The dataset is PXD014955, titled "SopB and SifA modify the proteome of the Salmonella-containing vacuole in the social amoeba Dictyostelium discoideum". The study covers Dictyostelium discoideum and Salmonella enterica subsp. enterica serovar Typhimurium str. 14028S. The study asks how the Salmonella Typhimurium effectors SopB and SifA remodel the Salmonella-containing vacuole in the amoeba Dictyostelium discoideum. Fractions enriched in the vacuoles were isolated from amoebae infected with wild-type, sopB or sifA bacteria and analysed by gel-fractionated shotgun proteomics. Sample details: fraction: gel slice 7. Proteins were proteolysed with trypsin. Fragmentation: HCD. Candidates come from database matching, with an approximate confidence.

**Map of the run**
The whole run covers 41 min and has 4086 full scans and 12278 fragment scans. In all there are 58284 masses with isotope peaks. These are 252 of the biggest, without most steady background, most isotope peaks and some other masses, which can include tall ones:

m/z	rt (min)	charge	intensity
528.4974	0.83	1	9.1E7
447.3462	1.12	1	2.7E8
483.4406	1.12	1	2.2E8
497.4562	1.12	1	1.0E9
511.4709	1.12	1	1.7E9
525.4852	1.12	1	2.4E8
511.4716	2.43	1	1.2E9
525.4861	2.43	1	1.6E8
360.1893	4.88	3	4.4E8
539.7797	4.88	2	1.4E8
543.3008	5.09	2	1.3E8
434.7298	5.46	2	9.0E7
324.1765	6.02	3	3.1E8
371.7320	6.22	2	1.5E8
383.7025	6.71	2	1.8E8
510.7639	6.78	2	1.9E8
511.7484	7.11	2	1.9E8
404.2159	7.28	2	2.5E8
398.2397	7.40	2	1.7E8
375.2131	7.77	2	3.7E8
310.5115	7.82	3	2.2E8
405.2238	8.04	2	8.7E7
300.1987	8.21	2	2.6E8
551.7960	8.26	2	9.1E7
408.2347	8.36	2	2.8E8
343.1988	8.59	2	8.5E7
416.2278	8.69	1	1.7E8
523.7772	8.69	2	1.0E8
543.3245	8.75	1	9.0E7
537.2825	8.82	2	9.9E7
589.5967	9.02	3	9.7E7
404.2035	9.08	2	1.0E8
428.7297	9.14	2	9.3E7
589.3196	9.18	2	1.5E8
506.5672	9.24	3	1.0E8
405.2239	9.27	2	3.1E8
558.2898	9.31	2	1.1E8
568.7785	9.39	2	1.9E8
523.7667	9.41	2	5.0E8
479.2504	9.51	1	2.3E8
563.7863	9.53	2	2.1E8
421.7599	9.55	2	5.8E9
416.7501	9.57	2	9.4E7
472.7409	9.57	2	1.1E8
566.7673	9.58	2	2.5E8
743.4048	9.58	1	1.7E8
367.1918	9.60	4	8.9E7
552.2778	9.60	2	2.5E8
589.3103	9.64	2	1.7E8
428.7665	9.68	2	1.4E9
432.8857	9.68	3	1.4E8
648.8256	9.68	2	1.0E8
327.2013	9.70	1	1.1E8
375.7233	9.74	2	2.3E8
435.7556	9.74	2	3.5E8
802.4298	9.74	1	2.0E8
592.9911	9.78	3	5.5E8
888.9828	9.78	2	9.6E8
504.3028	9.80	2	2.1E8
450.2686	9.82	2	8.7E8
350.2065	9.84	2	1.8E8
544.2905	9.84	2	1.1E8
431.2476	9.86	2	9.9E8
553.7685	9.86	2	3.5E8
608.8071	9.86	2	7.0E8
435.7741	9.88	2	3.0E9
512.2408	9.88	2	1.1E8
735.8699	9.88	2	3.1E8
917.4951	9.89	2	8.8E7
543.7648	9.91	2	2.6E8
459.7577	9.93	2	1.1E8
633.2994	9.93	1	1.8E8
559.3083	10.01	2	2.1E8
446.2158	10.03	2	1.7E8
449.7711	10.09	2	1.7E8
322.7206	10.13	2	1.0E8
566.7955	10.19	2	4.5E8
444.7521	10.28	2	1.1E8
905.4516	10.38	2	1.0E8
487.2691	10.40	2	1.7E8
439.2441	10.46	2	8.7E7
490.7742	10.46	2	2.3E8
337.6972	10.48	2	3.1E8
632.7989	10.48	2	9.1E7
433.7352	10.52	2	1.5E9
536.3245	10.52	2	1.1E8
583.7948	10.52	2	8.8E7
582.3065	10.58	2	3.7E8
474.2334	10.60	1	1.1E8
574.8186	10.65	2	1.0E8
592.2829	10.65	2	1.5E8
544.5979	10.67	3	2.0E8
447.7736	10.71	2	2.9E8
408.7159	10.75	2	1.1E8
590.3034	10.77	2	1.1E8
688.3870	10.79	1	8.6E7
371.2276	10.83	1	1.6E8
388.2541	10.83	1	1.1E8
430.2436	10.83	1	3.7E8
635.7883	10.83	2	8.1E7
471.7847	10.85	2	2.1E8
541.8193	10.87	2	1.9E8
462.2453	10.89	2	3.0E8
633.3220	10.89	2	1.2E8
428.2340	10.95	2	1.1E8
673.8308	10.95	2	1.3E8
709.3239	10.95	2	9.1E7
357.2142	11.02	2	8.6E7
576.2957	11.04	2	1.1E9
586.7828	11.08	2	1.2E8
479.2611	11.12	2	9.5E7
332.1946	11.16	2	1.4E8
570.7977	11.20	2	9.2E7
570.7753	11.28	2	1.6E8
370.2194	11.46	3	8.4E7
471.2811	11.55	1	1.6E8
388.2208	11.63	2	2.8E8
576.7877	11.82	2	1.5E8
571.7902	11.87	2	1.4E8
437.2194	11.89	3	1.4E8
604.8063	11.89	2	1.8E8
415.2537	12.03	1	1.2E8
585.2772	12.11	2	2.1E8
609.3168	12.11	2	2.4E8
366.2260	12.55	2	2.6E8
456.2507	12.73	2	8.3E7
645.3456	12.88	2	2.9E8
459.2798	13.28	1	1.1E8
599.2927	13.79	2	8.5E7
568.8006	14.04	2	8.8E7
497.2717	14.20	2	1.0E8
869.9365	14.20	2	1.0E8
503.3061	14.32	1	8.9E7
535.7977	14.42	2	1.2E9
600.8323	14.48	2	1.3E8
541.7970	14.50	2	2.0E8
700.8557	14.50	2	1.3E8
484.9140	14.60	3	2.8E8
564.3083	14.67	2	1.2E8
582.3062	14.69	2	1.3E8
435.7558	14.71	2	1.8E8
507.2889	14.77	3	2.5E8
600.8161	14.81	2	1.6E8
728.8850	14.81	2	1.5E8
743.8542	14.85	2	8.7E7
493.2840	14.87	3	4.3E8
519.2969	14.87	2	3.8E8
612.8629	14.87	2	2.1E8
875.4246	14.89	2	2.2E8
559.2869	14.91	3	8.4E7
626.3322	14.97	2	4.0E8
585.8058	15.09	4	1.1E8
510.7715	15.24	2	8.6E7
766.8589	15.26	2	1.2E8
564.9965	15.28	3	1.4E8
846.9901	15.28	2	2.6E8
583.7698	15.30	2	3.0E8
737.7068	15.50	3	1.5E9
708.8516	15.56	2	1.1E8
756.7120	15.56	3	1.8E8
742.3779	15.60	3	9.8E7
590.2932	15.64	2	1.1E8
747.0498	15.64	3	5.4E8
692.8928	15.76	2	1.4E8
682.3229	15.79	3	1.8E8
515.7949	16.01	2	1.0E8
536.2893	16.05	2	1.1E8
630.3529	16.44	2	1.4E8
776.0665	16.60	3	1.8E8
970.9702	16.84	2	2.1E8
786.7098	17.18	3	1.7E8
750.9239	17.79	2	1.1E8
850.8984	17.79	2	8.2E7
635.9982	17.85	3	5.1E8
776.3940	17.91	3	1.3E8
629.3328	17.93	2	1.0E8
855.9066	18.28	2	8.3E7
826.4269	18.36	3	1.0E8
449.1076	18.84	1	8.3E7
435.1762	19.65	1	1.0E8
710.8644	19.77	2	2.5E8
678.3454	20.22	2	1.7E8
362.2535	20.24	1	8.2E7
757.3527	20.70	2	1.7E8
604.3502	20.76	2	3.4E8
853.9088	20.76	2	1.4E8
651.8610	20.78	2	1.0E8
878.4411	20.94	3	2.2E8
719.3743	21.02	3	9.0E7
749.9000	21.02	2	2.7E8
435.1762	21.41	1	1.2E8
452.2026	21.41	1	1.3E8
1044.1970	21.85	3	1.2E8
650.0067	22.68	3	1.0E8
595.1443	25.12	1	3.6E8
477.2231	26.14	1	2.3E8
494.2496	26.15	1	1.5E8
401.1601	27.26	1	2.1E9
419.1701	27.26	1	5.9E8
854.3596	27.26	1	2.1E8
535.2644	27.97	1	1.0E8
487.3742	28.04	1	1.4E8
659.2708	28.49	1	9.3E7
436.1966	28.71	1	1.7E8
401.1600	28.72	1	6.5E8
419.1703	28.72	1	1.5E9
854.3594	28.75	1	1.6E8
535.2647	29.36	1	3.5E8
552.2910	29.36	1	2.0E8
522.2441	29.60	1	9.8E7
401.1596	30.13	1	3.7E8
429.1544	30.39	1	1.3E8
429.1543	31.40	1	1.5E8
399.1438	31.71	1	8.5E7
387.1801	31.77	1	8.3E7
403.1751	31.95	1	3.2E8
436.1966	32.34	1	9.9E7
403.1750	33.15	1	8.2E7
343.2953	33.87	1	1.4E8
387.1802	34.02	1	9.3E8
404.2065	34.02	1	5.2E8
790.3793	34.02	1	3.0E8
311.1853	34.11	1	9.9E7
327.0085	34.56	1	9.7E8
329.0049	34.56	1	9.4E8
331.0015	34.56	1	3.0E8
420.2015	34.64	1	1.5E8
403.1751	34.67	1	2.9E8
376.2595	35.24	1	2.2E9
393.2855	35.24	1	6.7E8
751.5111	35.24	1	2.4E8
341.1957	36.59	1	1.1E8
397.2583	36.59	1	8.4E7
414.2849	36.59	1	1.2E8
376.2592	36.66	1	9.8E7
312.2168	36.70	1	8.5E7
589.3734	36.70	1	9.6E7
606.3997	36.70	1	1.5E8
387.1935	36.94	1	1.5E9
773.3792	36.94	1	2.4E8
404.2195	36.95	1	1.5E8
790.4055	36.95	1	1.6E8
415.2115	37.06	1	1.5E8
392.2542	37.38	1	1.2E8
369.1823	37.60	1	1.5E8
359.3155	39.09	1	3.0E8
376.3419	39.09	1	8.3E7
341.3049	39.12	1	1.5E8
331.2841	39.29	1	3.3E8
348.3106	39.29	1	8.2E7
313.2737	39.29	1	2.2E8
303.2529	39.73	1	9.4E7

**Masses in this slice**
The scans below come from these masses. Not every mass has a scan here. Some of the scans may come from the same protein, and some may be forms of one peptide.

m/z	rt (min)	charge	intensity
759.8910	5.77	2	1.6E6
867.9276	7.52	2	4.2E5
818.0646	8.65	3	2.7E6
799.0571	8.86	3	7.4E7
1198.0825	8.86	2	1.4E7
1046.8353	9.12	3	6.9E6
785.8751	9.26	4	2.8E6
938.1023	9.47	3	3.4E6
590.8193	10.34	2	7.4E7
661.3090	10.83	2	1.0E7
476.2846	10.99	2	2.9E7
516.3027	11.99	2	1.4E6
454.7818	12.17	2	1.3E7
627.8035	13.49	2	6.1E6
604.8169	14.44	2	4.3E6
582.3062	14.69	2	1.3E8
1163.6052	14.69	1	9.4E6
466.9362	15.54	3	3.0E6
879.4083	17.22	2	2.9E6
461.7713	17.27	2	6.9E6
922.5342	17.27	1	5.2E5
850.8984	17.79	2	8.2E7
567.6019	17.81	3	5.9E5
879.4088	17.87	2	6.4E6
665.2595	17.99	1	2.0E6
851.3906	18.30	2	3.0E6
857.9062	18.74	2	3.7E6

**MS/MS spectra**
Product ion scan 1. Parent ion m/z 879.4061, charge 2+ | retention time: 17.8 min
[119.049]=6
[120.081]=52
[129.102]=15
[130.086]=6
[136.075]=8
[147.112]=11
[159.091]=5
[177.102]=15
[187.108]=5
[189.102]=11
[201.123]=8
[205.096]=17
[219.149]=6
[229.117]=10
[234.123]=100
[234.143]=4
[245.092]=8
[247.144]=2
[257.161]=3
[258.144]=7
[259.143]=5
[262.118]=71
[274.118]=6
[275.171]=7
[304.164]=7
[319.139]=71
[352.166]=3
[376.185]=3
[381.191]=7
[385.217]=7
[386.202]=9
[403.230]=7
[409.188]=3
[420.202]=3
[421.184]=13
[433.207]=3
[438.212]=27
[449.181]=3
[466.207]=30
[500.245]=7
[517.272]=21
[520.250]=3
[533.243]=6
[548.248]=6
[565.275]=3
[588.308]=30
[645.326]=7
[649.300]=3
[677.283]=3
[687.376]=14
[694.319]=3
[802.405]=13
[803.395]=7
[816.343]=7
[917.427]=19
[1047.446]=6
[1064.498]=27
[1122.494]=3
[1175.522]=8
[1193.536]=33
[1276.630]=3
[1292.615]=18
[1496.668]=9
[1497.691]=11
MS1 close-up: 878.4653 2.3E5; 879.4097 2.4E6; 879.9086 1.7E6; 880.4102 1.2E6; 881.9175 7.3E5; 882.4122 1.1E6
Match: [+57.0215]-GFGFVEFDDVANQQK
Chance of being right: 0.55
Lower-ranked matches: n/a
Peak assignments: imm F 120.081; y1-H2O+ 129.102; y1-NH3+ 130.086; y1+ 147.112; internal FG-CO 177.102; internal VE-CO 201.123; internal FG 205.096; internal FV-CO 219.149; internal VE 229.117; a2+ 234.123; internal FV 247.144; y2-H2O+ 257.161; y2-NH3+ 258.144; b2+ 262.118; y2+ 275.171; internal GFV 304.164; b3+ 319.139; internal FGF 352.166; internal FVE 376.185; y3-H2O+ 385.217; y3-NH3+ 386.202; y3+ 403.230; internal GFVE 433.207; a4+ 438.212; b4+ 466.207; y4-NH3+ 500.245; y4+ 517.272; b5+ 565.275; y5+ 588.308; y6+ 687.376; b6+ 694.319; y7+ 802.405; y8+ 917.427; y9+ 1064.498; y10-H2O+ 1175.522; y10+ 1193.536; y11+ 1292.615

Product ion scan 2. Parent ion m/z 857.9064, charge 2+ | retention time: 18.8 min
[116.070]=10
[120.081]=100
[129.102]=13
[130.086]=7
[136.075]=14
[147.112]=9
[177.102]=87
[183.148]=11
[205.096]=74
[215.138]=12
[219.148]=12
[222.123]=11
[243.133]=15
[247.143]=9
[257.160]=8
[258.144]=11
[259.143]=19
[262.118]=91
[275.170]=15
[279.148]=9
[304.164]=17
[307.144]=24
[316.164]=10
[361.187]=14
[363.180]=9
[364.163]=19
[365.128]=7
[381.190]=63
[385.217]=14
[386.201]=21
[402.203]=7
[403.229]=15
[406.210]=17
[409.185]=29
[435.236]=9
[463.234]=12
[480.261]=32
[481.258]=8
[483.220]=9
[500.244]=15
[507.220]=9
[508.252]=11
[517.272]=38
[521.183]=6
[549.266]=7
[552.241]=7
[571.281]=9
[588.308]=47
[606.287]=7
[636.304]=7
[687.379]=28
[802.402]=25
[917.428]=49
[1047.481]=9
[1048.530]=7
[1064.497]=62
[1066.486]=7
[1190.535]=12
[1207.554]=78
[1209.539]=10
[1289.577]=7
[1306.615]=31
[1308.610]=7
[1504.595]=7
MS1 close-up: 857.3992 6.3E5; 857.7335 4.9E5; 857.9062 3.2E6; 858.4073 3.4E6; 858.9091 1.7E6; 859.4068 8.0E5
Match: GFGFVE[+14.0157]FDDVANQQK
Chance of being right: 0.90
Lower-ranked matches: n/a
Peak assignments: imm F 120.081; y1-H2O+ 129.102; y1-NH3+ 130.086; y1+ 147.112; a2+ 177.102; b2+ 205.096; internal VE[+14.0157]-CO 215.138; internal FV-CO 219.148; internal VE[+14.0157] 243.133; internal FV 247.143; y2-H2O+ 257.160; y2-NH3+ 258.144; b3+ 262.118; y2+ 275.170; internal GFV 304.164; a4+ 381.190; y3-H2O+ 385.217; y3-NH3+ 386.201; y3+ 403.229; b4+ 409.185; a5+ 480.261; y4-NH3+ 500.244; b5+ 508.252; y4+ 517.272; internal E[+14.0157]FDD 521.183; y5-NH3+ 571.281; y5+ 588.308; y6+ 687.379; y7+ 802.402; y8+ 917.428; y9+ 1064.497; y10-NH3+ 1190.535; y10+ 1207.554; y11+ 1306.615

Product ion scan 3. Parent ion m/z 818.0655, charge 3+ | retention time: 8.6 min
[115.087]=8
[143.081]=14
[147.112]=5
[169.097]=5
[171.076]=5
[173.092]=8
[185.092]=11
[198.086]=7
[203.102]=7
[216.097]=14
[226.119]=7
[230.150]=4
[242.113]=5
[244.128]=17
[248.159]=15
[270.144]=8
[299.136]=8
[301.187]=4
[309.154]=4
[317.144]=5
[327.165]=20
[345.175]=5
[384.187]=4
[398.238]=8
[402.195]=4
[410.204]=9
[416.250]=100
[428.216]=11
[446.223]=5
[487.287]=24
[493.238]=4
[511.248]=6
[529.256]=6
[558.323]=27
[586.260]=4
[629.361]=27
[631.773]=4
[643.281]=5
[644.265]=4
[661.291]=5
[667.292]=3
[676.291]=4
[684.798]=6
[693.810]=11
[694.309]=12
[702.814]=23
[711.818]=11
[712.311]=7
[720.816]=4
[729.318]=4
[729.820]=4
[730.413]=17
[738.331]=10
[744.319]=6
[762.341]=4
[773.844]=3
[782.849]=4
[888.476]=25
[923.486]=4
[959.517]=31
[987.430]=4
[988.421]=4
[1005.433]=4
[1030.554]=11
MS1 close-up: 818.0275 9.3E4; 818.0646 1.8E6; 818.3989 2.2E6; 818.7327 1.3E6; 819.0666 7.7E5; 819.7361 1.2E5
Match: no reliable match

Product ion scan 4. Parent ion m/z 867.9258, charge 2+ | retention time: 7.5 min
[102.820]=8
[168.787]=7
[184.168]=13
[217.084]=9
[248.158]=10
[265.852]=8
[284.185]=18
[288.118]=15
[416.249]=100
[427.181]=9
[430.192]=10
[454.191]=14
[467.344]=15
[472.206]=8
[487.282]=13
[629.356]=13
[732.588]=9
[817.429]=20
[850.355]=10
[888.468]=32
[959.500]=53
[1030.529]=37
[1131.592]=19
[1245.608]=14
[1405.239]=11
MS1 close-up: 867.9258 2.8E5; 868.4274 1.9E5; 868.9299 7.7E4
Match: TDATTNTAAASTAAAPATK
Chance of being right: 0.99
Lower-ranked matches: n/a
Peak assignments: b2+ 217.084; y2+ 248.158; b3+ 288.118; y4+ 416.249; b5-H2O+ 472.206; y5+ 487.282; y7+ 629.356; y9+ 817.429; y10+ 888.468; y11+ 959.500; y12+ 1030.529; y13+ 1131.592; y14+ 1245.608

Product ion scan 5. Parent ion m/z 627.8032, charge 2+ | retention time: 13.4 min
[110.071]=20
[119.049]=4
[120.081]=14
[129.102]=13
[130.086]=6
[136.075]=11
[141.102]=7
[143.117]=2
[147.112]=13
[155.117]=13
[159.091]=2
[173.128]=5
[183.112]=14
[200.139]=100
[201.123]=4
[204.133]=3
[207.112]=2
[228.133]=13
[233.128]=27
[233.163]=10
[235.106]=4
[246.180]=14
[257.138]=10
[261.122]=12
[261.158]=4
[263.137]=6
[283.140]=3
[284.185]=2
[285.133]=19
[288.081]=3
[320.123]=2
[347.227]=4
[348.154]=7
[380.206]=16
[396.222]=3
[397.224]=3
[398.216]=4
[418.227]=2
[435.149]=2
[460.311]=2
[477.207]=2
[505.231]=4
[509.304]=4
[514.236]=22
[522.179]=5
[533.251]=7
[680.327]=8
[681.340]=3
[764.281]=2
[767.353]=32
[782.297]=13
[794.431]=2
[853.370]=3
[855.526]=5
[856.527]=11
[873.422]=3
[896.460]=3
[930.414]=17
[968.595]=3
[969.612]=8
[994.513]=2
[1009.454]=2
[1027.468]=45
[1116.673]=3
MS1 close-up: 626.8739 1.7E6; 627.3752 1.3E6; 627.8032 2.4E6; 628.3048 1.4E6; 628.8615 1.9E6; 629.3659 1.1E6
Match: NIPYSFDD[+57.0215]VK
Chance of being right: 0.70
Lower-ranked matches: n/a
Peak assignments: imm F 120.081; y1-H2O+ 129.102; y1-NH3+ 130.086; imm Y 136.075; y1+ 147.112; a2+ 200.139; internal SF-CO 207.112; b2+ 228.133; internal PY-CO 233.128; internal SF 235.106; y2+ 246.180; internal PY 261.122; internal DD[+57.0215] 288.081; internal PYS 348.154; y3+ 418.227; internal FDD[+57.0215] 435.149; y8-H2O++ 505.231; y8++ 514.236; internal SFDD[+57.0215] 522.179; y4+ 533.251; y5+ 680.327; y6+ 767.353; internal PYSFDD[+57.0215] 782.297; y7+ 930.414; y8-H2O+ 1009.454; y8+ 1027.468

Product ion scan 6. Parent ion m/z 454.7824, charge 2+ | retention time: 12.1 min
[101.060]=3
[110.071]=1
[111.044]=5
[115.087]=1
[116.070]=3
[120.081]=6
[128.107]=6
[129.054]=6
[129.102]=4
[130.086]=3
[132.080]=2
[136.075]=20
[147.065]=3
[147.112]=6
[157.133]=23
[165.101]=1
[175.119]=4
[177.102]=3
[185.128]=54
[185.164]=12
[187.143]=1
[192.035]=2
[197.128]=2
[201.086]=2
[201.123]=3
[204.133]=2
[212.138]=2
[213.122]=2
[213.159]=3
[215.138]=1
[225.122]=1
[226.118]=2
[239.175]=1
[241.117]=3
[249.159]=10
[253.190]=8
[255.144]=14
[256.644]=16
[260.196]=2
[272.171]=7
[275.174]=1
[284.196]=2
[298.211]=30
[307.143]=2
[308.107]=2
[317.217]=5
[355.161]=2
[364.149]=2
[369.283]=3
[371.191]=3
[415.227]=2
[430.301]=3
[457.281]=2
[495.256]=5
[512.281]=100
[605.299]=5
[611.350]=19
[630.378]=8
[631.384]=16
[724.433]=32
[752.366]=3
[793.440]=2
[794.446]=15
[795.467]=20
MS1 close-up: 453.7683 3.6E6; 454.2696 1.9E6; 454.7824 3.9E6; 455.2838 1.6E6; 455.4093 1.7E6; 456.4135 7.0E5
Match: IALVPE[+14.0157]PR
Chance of being right: 0.90
Lower-ranked matches: n/a
Peak assignments: a2+ 157.133; y1+ 175.119; b2+ 185.128; internal LV-CO 185.164; internal VP 197.128; internal PE[+14.0157]-CO 213.122; internal LV 213.159; internal PE[+14.0157] 241.117; y2-NH3+ 255.144; y4++ 256.644; y2+ 272.171; internal ALV 284.196; b3+ 298.211; y3+ 415.227; y4-NH3+ 495.256; y4+ 512.281; y5+ 611.350; y6+ 724.433; y7+ 795.467

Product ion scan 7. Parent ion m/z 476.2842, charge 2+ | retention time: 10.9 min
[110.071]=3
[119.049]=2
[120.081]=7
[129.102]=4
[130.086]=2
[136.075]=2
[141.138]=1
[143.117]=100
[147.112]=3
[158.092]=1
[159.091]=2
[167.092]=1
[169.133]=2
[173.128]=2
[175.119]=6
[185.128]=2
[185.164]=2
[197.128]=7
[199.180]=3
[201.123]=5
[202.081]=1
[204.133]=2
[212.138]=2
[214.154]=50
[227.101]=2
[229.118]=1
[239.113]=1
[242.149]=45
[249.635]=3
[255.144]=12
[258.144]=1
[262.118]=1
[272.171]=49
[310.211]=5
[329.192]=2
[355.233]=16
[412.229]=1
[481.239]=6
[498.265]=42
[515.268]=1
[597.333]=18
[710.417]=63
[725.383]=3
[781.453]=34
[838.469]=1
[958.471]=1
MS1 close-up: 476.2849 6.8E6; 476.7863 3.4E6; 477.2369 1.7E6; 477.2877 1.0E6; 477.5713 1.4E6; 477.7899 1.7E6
Match: [+57.0215]-IALVPEPR
Chance of being right: 0.75
Lower-ranked matches: n/a
Peak assignments: a1+ 143.117; y1-NH3+ 158.092; internal VP-CO 169.133; y1+ 175.119; internal AL 185.128; internal VP 197.128; a2+ 214.154; internal PE 227.101; b2+ 242.149; y4++ 249.635; y2-NH3+ 255.144; y2+ 272.171; internal LVP 310.211; b3+ 355.233; y4-NH3+ 481.239; y4+ 498.265; y5+ 597.333; y6+ 710.417; y7+ 781.453

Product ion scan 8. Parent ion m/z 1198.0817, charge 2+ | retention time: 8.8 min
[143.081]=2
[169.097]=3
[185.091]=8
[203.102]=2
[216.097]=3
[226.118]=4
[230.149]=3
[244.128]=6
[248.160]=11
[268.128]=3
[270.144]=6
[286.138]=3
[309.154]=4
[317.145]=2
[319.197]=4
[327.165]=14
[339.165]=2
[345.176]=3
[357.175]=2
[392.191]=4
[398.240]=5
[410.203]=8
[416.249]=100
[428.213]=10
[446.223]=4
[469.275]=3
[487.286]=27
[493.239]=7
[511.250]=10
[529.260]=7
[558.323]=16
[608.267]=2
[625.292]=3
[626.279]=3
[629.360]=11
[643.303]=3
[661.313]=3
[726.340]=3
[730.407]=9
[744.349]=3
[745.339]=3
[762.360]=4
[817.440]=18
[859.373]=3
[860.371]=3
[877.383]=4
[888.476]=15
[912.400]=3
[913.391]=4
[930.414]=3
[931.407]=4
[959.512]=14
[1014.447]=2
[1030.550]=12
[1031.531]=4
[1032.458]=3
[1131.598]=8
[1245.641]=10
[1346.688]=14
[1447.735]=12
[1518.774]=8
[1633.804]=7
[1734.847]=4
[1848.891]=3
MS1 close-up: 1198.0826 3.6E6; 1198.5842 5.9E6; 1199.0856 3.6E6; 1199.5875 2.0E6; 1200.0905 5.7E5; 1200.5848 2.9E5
Against scan 4, this peptide measures about 660.31 Da heavier. Recurring here: scan 4's y4+, y5+, y7+, y9+, y10+, y11+, y12+ and y13+. Moved by the same mass: that scan's b2+ to 877.383 (b9+ here).
Match: AATTTTNTDATTNTAAASTAAAPATK
Chance of being right: 0.99
Lower-ranked matches: n/a
Peak assignments: b2+ 143.081; internal AP 169.097; internal TT-H2O 185.091; internal TT 203.102; internal TN 216.097; b3-H2O+ 226.118; y2-H2O+ 230.149; b3+ 244.128; y2+ 248.160; internal PAT 270.144; internal TTN 317.145; y3+ 319.197; b4-H2O+ 327.165; b4+ 345.176; y4-H2O+ 398.240; y4+ 416.249; b5-H2O+ 428.213; b5+ 446.223; y5-H2O+ 469.275; y5+ 487.286; b6-H2O+ 529.260; y6+ 558.323; y7+ 629.360; b7-H2O+ 643.303; b7+ 661.313; y8+ 730.407; b8-H2O+ 744.349; b8-NH3+ 745.339; b8+ 762.360; y9+ 817.440; b9-H2O+ 859.373; b9+ 877.383; y10+ 888.476; b10-H2O+ 930.414; y11+ 959.512; y12+ 1030.550; y13+ 1131.598; y14+ 1245.641; y15+ 1346.688; y16+ 1447.735; y17+ 1518.774; y18+ 1633.804; y19+ 1734.847; y20+ 1848.891

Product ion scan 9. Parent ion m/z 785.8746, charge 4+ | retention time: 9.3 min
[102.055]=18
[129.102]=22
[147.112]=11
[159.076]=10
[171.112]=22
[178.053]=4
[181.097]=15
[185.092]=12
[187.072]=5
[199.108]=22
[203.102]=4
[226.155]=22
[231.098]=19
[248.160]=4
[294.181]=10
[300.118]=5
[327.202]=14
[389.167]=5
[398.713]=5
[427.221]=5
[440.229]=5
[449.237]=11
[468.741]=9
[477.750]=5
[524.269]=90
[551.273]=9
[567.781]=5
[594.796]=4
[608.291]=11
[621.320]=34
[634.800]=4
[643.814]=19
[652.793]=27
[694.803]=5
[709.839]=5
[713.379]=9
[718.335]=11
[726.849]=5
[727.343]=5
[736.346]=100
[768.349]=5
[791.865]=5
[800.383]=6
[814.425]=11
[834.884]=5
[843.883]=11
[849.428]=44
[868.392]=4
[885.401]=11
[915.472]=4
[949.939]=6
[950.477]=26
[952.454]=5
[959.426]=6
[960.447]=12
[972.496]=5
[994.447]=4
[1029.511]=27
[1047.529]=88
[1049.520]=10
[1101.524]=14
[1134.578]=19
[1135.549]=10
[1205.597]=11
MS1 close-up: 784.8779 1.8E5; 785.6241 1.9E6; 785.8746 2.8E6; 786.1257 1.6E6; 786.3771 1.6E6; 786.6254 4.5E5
Match: TPKPTSTTTGENATTESTEASPTLN[+0.9840]GNTTTK picked at isotope +1
Chance of being right: 0.90
Lower-ranked matches: n/a
Peak assignments: imm E 102.055; y1-H2O+ 129.102; y1+ 147.112; internal TG 159.076; a2+ 171.112; b2-H2O+ 181.097; internal SP 185.092; internal GE 187.072; b2+ 199.108; internal TT 203.102; internal PK 226.155; internal TE 231.098; y2+ 248.160; b3+ 327.202; internal TTGE 389.167; b8-H2O++ 398.713; b9-H2O++ 449.237; b10-H2O++ 477.750; y10++ 524.269; b11++ 551.273; y11++ 567.781; y12-NH3++ 594.796; b12++ 608.291; y6+ 621.320; b13-H2O++ 634.800; b13++ 643.814; y14-NH3++ 709.839; b7+ 713.379; y7+ 736.346; b16-H2O++ 800.383; b8+ 814.425; b17-H2O++ 843.883; y8+ 849.428; y17-NH3++ 868.392; b9+ 915.472; y9+ 950.477; b19-NH3++ 959.426; b10+ 972.496; b20-H2O++ 994.447; y10-H2O+ 1029.511; y10+ 1047.529; b11+ 1101.524; y12+ 1205.597

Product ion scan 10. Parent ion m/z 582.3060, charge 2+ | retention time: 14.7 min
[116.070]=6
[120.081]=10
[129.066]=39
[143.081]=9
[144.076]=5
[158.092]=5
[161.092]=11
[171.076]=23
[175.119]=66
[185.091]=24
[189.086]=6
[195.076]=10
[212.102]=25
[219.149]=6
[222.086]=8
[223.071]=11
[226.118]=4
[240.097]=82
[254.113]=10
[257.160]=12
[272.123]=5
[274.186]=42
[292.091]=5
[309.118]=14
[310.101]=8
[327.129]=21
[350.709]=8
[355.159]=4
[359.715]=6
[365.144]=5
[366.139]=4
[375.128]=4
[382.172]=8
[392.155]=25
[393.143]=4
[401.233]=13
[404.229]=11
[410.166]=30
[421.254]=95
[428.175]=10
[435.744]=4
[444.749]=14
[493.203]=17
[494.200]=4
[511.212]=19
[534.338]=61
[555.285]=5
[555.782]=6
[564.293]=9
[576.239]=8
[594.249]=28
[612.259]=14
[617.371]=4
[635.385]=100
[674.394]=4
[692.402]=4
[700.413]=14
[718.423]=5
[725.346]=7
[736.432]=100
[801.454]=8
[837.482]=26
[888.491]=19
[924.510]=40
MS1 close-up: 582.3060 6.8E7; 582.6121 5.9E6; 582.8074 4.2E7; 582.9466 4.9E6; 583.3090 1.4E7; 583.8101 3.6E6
Match: [-17.0265]-QQSTTTLFVR
Chance of being right: 0.99
Lower-ranked matches: n/a
Peak assignments: imm F 120.081; y1-NH3+ 158.092; internal ST-CO 161.092; internal ST-H2O 171.076; y1+ 175.119; internal ST 189.086; a2+ 212.102; b2-H2O+ 222.086; b2-NH3+ 223.071; b2+ 240.097; y2-NH3+ 257.160; y2+ 274.186; b3-H2O+ 309.118; b3-NH3+ 310.101; b3+ 327.129; y6-H2O++ 359.715; y3-NH3+ 404.229; b4-H2O+ 410.166; y3+ 421.254; b4+ 428.175; b5-H2O+ 511.212; y4+ 534.338; b6-H2O+ 612.259; y5-H2O+ 617.371; y5+ 635.385; y6-H2O+ 718.423; b7-H2O+ 725.346; y6+ 736.432; y7+ 837.482; y8+ 924.510

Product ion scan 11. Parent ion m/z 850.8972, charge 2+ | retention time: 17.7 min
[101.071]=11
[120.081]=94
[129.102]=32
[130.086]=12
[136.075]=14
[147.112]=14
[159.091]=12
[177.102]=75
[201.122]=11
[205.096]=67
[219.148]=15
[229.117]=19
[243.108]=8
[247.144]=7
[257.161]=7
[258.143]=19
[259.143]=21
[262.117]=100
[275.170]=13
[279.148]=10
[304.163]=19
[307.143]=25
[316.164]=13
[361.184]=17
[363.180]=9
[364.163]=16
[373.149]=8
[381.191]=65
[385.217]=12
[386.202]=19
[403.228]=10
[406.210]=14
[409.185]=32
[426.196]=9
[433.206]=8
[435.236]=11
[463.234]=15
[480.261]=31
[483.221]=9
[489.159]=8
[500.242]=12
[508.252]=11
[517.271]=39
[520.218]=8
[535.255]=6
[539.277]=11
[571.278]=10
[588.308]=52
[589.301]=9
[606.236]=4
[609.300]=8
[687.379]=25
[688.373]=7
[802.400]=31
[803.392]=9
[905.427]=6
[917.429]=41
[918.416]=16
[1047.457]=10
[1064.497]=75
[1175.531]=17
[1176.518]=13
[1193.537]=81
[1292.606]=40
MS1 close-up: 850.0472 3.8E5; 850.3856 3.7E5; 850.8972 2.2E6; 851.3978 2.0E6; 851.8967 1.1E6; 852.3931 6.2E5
Against scan 2, the neutral mass is about 14.02 Da lighter. Recurring here: scan 2's y2+, y3+, y4+, y5+, y6+, y7+, y8+ and y9+. Moved by the same mass: that scan's y10+ to 1193.537, y11+ to 1292.606.
Match: GFGFVEFDDVANQQK
Chance of being right: 0.99
Lower-ranked matches: n/a
Peak assignments: imm Q 101.071; imm F 120.081; y1-H2O+ 129.102; y1-NH3+ 130.086; y1+ 147.112; a2+ 177.102; internal VE-CO 201.122; b2+ 205.096; internal FV-CO 219.148; internal VE 229.117; internal NQ 243.108; internal FV 247.144; y2-H2O+ 257.161; y2-NH3+ 258.143; b3+ 262.117; y2+ 275.170; internal GFV 304.163; a4+ 381.191; y3-H2O+ 385.217; y3-NH3+ 386.202; y3+ 403.228; b4+ 409.185; internal GFVE 433.206; a5+ 480.261; y4-NH3+ 500.242; b5+ 508.252; y4+ 517.271; y5-NH3+ 571.278; y5+ 588.308; y6+ 687.379; y7+ 802.400; y8+ 917.429; y9+ 1064.497; y10-H2O+ 1175.531; y10-NH3+ 1176.518; y10+ 1193.537; y11+ 1292.606

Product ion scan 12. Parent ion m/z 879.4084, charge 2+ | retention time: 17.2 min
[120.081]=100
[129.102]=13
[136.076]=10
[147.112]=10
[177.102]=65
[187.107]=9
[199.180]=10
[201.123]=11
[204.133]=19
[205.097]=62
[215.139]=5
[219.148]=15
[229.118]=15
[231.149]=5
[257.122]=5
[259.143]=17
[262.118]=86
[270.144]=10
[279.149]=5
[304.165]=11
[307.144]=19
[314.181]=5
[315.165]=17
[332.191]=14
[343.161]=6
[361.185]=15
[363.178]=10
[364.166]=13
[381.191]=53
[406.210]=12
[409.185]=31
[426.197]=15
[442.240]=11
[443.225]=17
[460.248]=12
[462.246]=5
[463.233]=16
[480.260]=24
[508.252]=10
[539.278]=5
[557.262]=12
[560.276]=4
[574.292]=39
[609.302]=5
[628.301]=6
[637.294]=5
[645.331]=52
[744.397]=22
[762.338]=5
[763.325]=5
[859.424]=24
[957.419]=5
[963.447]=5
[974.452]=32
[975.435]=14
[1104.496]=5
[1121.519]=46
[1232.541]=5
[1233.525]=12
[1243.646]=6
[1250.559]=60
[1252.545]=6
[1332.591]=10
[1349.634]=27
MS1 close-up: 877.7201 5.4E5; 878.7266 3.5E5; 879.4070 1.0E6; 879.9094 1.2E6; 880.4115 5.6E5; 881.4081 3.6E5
Match: unassigned

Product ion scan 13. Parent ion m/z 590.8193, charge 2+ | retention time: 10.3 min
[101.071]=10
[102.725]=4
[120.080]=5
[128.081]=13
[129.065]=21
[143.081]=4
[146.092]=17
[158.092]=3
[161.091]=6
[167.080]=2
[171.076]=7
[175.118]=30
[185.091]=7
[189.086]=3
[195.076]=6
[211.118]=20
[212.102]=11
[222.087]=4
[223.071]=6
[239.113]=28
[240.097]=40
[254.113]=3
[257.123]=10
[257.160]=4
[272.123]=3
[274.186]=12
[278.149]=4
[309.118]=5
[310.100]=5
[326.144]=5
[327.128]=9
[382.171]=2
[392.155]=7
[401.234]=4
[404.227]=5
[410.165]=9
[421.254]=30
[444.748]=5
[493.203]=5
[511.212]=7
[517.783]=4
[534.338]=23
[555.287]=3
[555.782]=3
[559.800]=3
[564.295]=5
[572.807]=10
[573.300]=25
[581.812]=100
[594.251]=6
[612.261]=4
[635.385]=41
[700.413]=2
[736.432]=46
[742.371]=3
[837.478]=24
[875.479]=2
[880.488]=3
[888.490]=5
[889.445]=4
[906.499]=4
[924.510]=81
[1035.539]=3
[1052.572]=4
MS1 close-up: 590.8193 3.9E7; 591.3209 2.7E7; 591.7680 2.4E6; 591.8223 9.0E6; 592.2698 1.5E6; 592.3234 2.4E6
Relative to scan 10, the neutral mass is about 17.03 Da heavier. Recurring here: that scan's y1+, y2+, y3+, y4+, y5+, y6+, y7+ and y8+. Moved by the same mass: that scan's b2+ to 257.123.
Match: QQSTTTLFVR
Chance of being right: 0.99
Lower-ranked matches: n/a
Peak assignments: a1+ 101.071; imm F 120.080; y1-NH3+ 158.092; internal ST-CO 161.091; internal ST-H2O 171.076; y1+ 175.118; internal ST 189.086; b2-H2O+ 239.113; b2-NH3+ 240.097; b2+ 257.123; y2-NH3+ 257.160; y2+ 274.186; b3-H2O+ 326.144; b3-NH3+ 327.128; y3-NH3+ 404.227; y3+ 421.254; y9-H2O++ 517.783; y4+ 534.338; parent-H2O++ 581.812; y5+ 635.385; y6+ 736.432; b7-H2O+ 742.371; y7+ 837.478; b8-H2O+ 889.445; y8-H2O+ 906.499; y8+ 924.510; y9-NH3+ 1035.539; y9+ 1052.572

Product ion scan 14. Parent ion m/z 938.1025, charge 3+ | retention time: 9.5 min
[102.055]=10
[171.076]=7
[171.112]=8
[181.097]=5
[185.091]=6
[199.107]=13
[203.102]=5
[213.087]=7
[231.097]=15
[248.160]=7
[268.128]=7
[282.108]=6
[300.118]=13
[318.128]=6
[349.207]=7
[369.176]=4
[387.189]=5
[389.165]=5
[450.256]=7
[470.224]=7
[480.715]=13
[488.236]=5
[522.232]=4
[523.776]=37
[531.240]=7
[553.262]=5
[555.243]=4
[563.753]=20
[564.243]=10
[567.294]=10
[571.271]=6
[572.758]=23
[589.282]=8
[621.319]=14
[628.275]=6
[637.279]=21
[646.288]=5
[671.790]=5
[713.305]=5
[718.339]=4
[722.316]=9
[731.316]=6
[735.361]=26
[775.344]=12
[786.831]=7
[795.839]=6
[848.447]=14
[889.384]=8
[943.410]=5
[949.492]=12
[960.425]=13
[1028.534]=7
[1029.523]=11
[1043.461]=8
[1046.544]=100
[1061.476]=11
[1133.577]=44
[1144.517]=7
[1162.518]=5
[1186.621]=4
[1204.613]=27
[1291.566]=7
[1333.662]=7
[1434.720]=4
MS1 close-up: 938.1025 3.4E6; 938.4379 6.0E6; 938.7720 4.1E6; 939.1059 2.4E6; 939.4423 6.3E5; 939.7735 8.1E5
Match: PTSTTTGENATTESTEASPTLNGNTTTK
Chance of being right: 0.99
Lower-ranked matches: n/a
Peak assignments: imm E 102.055; a2+ 171.112; b2-H2O+ 181.097; internal SP 185.091; b2+ 199.107; internal TT 203.102; internal TE-H2O 213.087; internal TE 231.097; y2+ 248.160; b3-H2O+ 268.128; internal TES-H2O 300.118; internal TES 318.128; y3+ 349.207; b4-H2O+ 369.176; b4+ 387.189; internal TTGE 389.165; y4+ 450.256; b5-H2O+ 470.224; b5+ 488.236; y10++ 523.776; y11++ 567.294; b6-H2O+ 571.271; b6+ 589.282; y6+ 621.319; y7-NH3+ 718.339; y7+ 735.361; b8+ 775.344; y8+ 848.447; b9+ 889.384; y9+ 949.492; b10+ 960.425; y10-H2O+ 1028.534; y10-NH3+ 1029.523; b11-H2O+ 1043.461; y10+ 1046.544; b11+ 1061.476; y11+ 1133.577; b12-H2O+ 1144.517; b12+ 1162.518; y12+ 1204.613; b13+ 1291.566; y13+ 1333.662

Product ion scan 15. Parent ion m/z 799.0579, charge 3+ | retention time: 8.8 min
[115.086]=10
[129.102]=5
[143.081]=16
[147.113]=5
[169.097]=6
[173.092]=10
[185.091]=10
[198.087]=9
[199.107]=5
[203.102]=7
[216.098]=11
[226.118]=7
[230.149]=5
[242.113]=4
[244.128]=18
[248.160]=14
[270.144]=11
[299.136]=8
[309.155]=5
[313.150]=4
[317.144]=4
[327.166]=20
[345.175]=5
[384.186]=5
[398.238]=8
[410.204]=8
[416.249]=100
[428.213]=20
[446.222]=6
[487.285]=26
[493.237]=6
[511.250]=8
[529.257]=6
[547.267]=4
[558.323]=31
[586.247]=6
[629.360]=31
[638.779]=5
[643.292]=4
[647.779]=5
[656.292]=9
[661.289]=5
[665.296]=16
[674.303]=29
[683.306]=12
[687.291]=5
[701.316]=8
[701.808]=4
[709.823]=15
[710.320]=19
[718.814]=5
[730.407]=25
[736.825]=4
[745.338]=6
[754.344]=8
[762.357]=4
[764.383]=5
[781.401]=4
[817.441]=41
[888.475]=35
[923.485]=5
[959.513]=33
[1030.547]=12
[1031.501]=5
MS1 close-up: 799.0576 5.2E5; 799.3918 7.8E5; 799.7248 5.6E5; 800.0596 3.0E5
Same neutral mass as scan 8, in a different charge state and at about the same time. Shared peaks include scan 8's y5+, y6+, y7+, y8+, y9+, y10+, y11+ and y12+.
Match: AATTTTNTDATTNTAAASTAAAPATK
Chance of being right: 0.99
Lower-ranked matches: n/a
Peak assignments: a2+ 115.086; y1-H2O+ 129.102; b2+ 143.081; y1+ 147.113; internal AP 169.097; internal AT 173.092; internal TT-H2O 185.091; internal TN-H2O 198.087; internal TT 203.102; internal TN 216.098; b3-H2O+ 226.118; y2-H2O+ 230.149; b3+ 244.128; y2+ 248.160; internal PAT 270.144; internal TTN-H2O 299.136; internal TTN 317.144; b4-H2O+ 327.166; b4+ 345.175; y4-H2O+ 398.238; y4+ 416.249; b5-H2O+ 428.213; b5+ 446.222; y5+ 487.285; b6-H2O+ 529.257; b6+ 547.267; y6+ 558.323; y7+ 629.360; y8+ 730.407; b8-NH3+ 745.338; b8+ 762.357; y9+ 817.441; y10+ 888.475; y11+ 959.513; y12+ 1030.547

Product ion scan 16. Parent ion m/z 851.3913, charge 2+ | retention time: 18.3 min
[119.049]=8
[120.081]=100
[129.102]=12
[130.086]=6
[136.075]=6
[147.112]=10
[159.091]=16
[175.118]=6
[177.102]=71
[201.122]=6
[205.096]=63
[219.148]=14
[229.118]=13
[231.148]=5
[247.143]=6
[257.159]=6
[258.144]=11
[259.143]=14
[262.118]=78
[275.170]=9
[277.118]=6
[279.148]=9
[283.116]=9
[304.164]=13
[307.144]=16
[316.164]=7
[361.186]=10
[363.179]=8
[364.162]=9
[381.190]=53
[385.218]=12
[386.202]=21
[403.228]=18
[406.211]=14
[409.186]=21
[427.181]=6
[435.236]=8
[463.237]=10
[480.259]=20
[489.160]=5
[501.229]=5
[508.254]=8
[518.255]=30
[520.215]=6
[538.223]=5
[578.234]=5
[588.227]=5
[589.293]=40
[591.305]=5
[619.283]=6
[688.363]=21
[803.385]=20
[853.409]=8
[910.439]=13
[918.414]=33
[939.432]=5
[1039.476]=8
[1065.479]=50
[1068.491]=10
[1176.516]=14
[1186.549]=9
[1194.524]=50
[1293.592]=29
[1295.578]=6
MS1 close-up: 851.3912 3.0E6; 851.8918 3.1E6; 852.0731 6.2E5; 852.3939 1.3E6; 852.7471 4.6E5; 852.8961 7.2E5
Relative to scan 11, the neutral mass is about 0.99 Da heavier. Recurring here: scan 11's b2+, b3+, b4+, b5+, y1+, y2+ and y3+. Shifted by that mass: scan 11's y4+ to 518.255, y5+ to 589.293, y6+ to 688.363, y7+ to 803.385, y8+ to 918.414.
Match: GFGFVEFDDVAN[+0.9840]QQK
Chance of being right: 0.99
Lower-ranked matches: n/a
Peak assignments: imm F 120.081; y1-H2O+ 129.102; y1-NH3+ 130.086; y1+ 147.112; a2+ 177.102; internal VE-CO 201.122; b2+ 205.096; internal FV-CO 219.148; internal VE 229.118; internal FV 247.143; y2-H2O+ 257.159; y2-NH3+ 258.144; b3+ 262.118; y2+ 275.170; internal EF 277.118; internal GFV 304.164; a4+ 381.190; y3-H2O+ 385.218; y3-NH3+ 386.202; y3+ 403.228; b4+ 409.186; a5+ 480.259; y4-NH3+ 501.229; b5+ 508.254; y4+ 518.255; y5+ 589.293; b6-H2O+ 619.283; y6+ 688.363; y7+ 803.385; y8+ 918.414; y9+ 1065.479; y10-H2O+ 1176.516; y10+ 1194.524; y11+ 1293.592

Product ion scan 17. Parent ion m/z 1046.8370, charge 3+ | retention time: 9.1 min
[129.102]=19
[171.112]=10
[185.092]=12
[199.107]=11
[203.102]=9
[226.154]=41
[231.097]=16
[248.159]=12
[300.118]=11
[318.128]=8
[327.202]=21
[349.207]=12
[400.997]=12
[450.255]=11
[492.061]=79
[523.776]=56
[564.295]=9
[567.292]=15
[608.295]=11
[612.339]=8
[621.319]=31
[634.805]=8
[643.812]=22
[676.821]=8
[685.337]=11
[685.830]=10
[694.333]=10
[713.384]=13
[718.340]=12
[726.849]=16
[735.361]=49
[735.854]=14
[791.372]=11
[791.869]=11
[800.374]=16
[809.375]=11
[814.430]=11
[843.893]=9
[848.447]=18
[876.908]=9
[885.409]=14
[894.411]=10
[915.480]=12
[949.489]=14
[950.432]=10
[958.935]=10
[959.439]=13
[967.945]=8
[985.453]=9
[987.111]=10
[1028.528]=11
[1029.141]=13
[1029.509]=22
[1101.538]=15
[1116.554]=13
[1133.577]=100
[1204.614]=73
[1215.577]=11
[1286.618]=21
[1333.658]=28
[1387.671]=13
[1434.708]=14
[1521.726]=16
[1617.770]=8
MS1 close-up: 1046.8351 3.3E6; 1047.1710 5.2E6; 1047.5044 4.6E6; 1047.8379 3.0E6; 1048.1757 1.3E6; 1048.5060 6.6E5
Against scan 14, the neutral mass is about 326.20 Da heavier. Shared peaks include scan 14's y7+, y8+, y9+, y10++, y11+, y11++, y12+ and y13+. Moved by the same mass: scan 14's b4+ to 713.384 (b7+ here), b5+ to 814.430 (b8+ here), b6+ to 915.480 (b9+ here), b8+ to 1101.538 (b11+ here), b9+ to 1215.577 (b12+ here).
Match: TPKPTSTTTGENATTESTEASPTLNGNTTTK
Chance of being right: 0.99
Lower-ranked matches: n/a
Peak assignments: y1-H2O+ 129.102; a2+ 171.112; internal SP 185.092; b2+ 199.107; internal TT 203.102; internal PK 226.154; internal TE 231.097; y2+ 248.159; internal TES-H2O 300.118; internal TES 318.128; b3+ 327.202; y3+ 349.207; y4+ 450.255; y10++ 523.776; y5+ 564.295; y11++ 567.292; b12++ 608.295; b6+ 612.339; y6+ 621.319; b13-H2O++ 634.805; b13++ 643.812; b14-H2O++ 685.337; b14-NH3++ 685.830; b14++ 694.333; b7+ 713.384; y7-NH3+ 718.340; y7+ 735.361; b15-H2O++ 735.854; b16-H2O++ 800.374; b16++ 809.375; b8+ 814.430; b17-H2O++ 843.893; y8+ 848.447; b18-H2O++ 894.411; b9+ 915.480; y9+ 949.489; b19-H2O++ 958.935; b19-NH3++ 959.439; b19++ 967.945; y10-H2O+ 1028.528; y10-NH3+ 1029.509; b11+ 1101.538; y11-NH3+ 1116.554; y11+ 1133.577; y12+ 1204.614; b12+ 1215.577; b13+ 1286.618; y13+ 1333.658; b14+ 1387.671; y14+ 1434.708; y15+ 1521.726; b16+ 1617.770

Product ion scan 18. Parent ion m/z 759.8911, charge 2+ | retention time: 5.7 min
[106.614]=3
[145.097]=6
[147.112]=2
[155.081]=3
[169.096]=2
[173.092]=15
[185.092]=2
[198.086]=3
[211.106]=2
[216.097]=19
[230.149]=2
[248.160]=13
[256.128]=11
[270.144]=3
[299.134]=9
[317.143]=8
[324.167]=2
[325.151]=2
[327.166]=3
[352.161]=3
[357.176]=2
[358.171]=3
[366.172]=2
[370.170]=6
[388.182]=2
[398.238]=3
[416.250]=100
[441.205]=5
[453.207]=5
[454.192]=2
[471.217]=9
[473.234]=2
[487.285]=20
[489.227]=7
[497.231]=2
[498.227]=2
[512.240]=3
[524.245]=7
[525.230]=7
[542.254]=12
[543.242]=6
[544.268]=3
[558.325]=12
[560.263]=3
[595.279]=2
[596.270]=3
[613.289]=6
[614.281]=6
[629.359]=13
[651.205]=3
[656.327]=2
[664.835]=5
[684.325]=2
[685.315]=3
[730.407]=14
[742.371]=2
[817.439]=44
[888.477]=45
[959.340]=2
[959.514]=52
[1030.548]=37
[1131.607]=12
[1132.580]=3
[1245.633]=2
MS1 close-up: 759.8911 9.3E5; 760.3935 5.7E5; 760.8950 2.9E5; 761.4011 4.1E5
Against scan 4, this peptide measures about 216.07 Da lighter. Recurring here: that scan's y5+, y7+, y9+, y10+, y11+, y12+, y13+ and y14+.
Match: ATTNTAAASTAAAPATK
Chance of being right: 0.99
Lower-ranked matches: n/a
Peak assignments: a2+ 145.097; y1+ 147.112; b2-H2O+ 155.081; internal AP 169.096; b2+ 173.092; internal TN-H2O 198.086; internal TN 216.097; y2-H2O+ 230.149; y2+ 248.160; b3-H2O+ 256.128; internal PAT 270.144; internal TTN-H2O 299.134; internal TTN 317.143; internal NTAA 358.171; b4-H2O+ 370.170; b4+ 388.182; y4-H2O+ 398.238; y4+ 416.250; b5-H2O+ 471.217; y5+ 487.285; b5+ 489.227; b6-H2O+ 542.254; b6-NH3+ 543.242; y6+ 558.325; b6+ 560.263; b7-H2O+ 613.289; b7-NH3+ 614.281; y7+ 629.359; y15-H2O++ 664.835; b8-H2O+ 684.325; b8-NH3+ 685.315; y8+ 730.407; y9+ 817.439; y10+ 888.477; y11+ 959.514; y12+ 1030.548; y13+ 1131.607; y14+ 1245.633

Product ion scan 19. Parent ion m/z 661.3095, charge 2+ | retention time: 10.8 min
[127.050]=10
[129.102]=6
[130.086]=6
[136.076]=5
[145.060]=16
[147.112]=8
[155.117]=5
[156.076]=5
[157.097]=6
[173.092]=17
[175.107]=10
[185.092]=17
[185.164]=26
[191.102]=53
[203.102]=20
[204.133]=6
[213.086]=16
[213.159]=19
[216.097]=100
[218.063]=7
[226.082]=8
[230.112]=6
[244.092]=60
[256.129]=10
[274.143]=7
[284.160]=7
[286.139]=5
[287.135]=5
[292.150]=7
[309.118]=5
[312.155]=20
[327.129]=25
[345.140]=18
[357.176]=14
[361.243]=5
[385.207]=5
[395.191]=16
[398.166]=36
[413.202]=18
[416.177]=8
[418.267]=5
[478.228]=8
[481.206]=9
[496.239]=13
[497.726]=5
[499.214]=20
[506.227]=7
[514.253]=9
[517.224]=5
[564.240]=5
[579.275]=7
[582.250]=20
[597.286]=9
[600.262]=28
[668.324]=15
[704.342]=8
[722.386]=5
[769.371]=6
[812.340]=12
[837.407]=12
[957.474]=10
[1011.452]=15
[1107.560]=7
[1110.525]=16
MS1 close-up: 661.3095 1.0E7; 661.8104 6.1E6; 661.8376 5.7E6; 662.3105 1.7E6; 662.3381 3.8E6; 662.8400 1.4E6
Match: [+57.0215]-DATATTPDVTTTA
Chance of being right: 0.70
Lower-ranked matches: D[+57.0215]ATATTPDVTTTA (0.05)
The doubt is over which residue is modified.
Peak assignments under the best match: a1+ 145.060; y2-H2O+ 173.092; internal TT-CO 175.107; internal PD-CO 185.092; y2+ 191.102; internal TT 203.102; internal PD 213.086; a2+ 216.097; b2-H2O+ 226.082; b2+ 244.092; y3+ 292.150; internal PDV 312.155; b3-H2O+ 327.129; b3+ 345.140; b4-H2O+ 398.166; internal TPDV 413.202; b4+ 416.177; b5-H2O+ 499.214; internal PDVTT 514.253; b5+ 517.224; b6-H2O+ 600.262; y7+ 704.342; b8-H2O+ 812.340

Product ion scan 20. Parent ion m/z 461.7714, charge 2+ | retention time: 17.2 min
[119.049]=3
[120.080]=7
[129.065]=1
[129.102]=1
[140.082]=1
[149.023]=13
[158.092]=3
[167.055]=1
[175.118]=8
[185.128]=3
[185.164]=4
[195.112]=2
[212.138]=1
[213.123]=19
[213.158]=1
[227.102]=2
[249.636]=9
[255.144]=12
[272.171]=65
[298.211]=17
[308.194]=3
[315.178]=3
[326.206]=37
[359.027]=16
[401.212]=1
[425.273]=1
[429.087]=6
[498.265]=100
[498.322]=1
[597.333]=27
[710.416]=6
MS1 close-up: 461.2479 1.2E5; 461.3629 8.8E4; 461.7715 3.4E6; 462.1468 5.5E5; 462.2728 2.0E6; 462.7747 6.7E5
Match: [+27.9949]-IALVPEPR
Chance of being right: 0.90
Lower-ranked matches: n/a
Peak assignments: y1-NH3+ 158.092; y1+ 175.118; a2+ 185.128; internal LV-CO 185.164; b2-H2O+ 195.112; b2+ 213.123; internal LV 213.158; internal PE 227.102; y4++ 249.636; y2-NH3+ 255.144; y2+ 272.171; a3+ 298.211; b3-H2O+ 308.194; b3+ 326.206; y3+ 401.212; b4+ 425.273; y4+ 498.265; y5+ 597.333; y6+ 710.416

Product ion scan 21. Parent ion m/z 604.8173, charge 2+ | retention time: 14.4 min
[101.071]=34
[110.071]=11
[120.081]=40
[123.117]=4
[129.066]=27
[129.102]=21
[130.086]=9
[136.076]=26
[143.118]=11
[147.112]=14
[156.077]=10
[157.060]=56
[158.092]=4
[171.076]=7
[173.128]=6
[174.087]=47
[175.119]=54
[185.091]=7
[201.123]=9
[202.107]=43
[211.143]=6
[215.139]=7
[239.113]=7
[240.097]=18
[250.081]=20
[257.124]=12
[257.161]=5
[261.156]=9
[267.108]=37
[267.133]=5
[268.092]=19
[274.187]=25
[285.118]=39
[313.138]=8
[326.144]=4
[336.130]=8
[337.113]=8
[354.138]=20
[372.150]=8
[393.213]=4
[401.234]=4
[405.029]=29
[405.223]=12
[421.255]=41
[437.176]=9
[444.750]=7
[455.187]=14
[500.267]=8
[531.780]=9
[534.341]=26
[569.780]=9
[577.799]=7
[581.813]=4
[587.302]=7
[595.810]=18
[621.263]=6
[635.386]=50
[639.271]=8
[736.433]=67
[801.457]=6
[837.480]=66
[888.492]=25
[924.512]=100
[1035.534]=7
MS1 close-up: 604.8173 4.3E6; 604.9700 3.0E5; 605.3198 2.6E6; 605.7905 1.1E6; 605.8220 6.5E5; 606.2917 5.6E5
Compared with scan 13, the neutral mass is about 28.00 Da heavier. The peaks in common include scan 13's y1+, y2+, y3+, y4+, y5+, y6+, y7+ and y8+. Moved by the same mass: that scan's b2+ to 285.118.
Match: [+27.9949]-QQSTTTLFVR
Chance of being right: 0.90
Lower-ranked matches: n/a
Peak assignments: imm Q 101.071; imm F 120.081; a1+ 129.066; b1+ 157.060; y1-NH3+ 158.092; y1+ 175.119; internal TL 215.139; a2+ 257.124; y2-NH3+ 257.161; b2-H2O+ 267.108; b2-NH3+ 268.092; y2+ 274.187; b2+ 285.118; b3-H2O+ 354.138; b3+ 372.150; y3+ 421.255; b4-H2O+ 455.187; y4+ 534.341; parent-H2O++ 595.810; y5+ 635.386; y6+ 736.433; y7+ 837.480; y8+ 924.512

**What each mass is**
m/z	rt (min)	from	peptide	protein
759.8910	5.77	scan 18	ATTNTAAASTAAAPATK	RNA-binding region RNP-1 domain-containing protein (Q54Q30)
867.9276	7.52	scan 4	TDATTNTAAASTAAAPATK	RNA-binding region RNP-1 domain-containing protein (Q54Q30)
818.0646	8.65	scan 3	unknown	-
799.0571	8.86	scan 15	AATTTTNTDATTNTAAASTAAAPATK	RNA-binding region RNP-1 domain-containing protein (Q54Q30)
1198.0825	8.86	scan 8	AATTTTNTDATTNTAAASTAAAPATK	RNA-binding region RNP-1 domain-containing protein (Q54Q30)
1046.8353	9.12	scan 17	TPKPTSTTTGENATTESTEASPTLNGNTTTK	RNA-binding region RNP-1 domain-containing protein (Q54Q30)
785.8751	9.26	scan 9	TPKPTSTTTGENATTESTEASPTLN[+0.9840]GNTTTK picked at isotope +1	RNA-binding region RNP-1 domain-containing protein (Q54Q30)
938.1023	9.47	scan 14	PTSTTTGENATTESTEASPTLNGNTTTK	RNA-binding region RNP-1 domain-containing protein (Q54Q30)
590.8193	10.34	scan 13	QQSTTTLFVR	RNA-binding region RNP-1 domain-containing protein (Q54Q30)
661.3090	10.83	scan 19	[+57.0215]-DATATTPDVTTTA (uncertain)	RNA-binding region RNP-1 domain-containing protein (Q54Q30), if the peptide is right
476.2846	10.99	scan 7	[+57.0215]-IALVPEPR (uncertain)	RNA-binding region RNP-1 domain-containing protein (Q54Q30), if the peptide is right
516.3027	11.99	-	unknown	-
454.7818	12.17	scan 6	IALVPE[+14.0157]PR	RNA-binding region RNP-1 domain-containing protein (Q54Q30)
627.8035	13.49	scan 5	NIPYSFDD[+57.0215]VK (uncertain)	RNA-binding region RNP-1 domain-containing protein (Q54Q30), if the peptide is right
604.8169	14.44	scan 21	[+27.9949]-QQSTTTLFVR	RNA-binding region RNP-1 domain-containing protein (Q54Q30)
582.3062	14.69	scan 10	[-17.0265]-QQSTTTLFVR	RNA-binding region RNP-1 domain-containing protein (Q54Q30)
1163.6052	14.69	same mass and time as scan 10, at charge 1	[-17.0265]-QQSTTTLFVR	RNA-binding region RNP-1 domain-containing protein (Q54Q30)
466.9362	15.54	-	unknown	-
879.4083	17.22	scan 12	unknown	-
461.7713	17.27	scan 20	[+27.9949]-IALVPEPR	RNA-binding region RNP-1 domain-containing protein (Q54Q30)
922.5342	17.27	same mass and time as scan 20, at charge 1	[+27.9949]-IALVPEPR	RNA-binding region RNP-1 domain-containing protein (Q54Q30)
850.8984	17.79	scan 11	GFGFVEFDDVANQQK	RNA-binding region RNP-1 domain-containing protein (Q54Q30)
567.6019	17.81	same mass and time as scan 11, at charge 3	GFGFVEFDDVANQQK	RNA-binding region RNP-1 domain-containing protein (Q54Q30)
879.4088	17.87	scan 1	[+57.0215]-GFGFVEFDDVANQQK (uncertain)	RNA-binding region RNP-1 domain-containing protein (Q54Q30), if the peptide is right
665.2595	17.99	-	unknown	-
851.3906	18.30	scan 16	GFGFVEFDDVAN[+0.9840]QQK	RNA-binding region RNP-1 domain-containing protein (Q54Q30)
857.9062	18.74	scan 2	GFGFVE[+14.0157]FDDVANQQK	RNA-binding region RNP-1 domain-containing protein (Q54Q30)

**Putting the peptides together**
- Scans 2, 4, 6, 8, 9, 10, 11, 13, 14, 15, 16, 17, 18, 20 and 21: 8 peptides of RNA-binding region RNP-1 domain-containing protein (DDB_G0284167, Q54Q30). These scans cover residues 110-140, 153-178, 196-205, 241-255 and 273-280 of its 293 residues. Scans 1, 5, 7 and 19 may belong here too.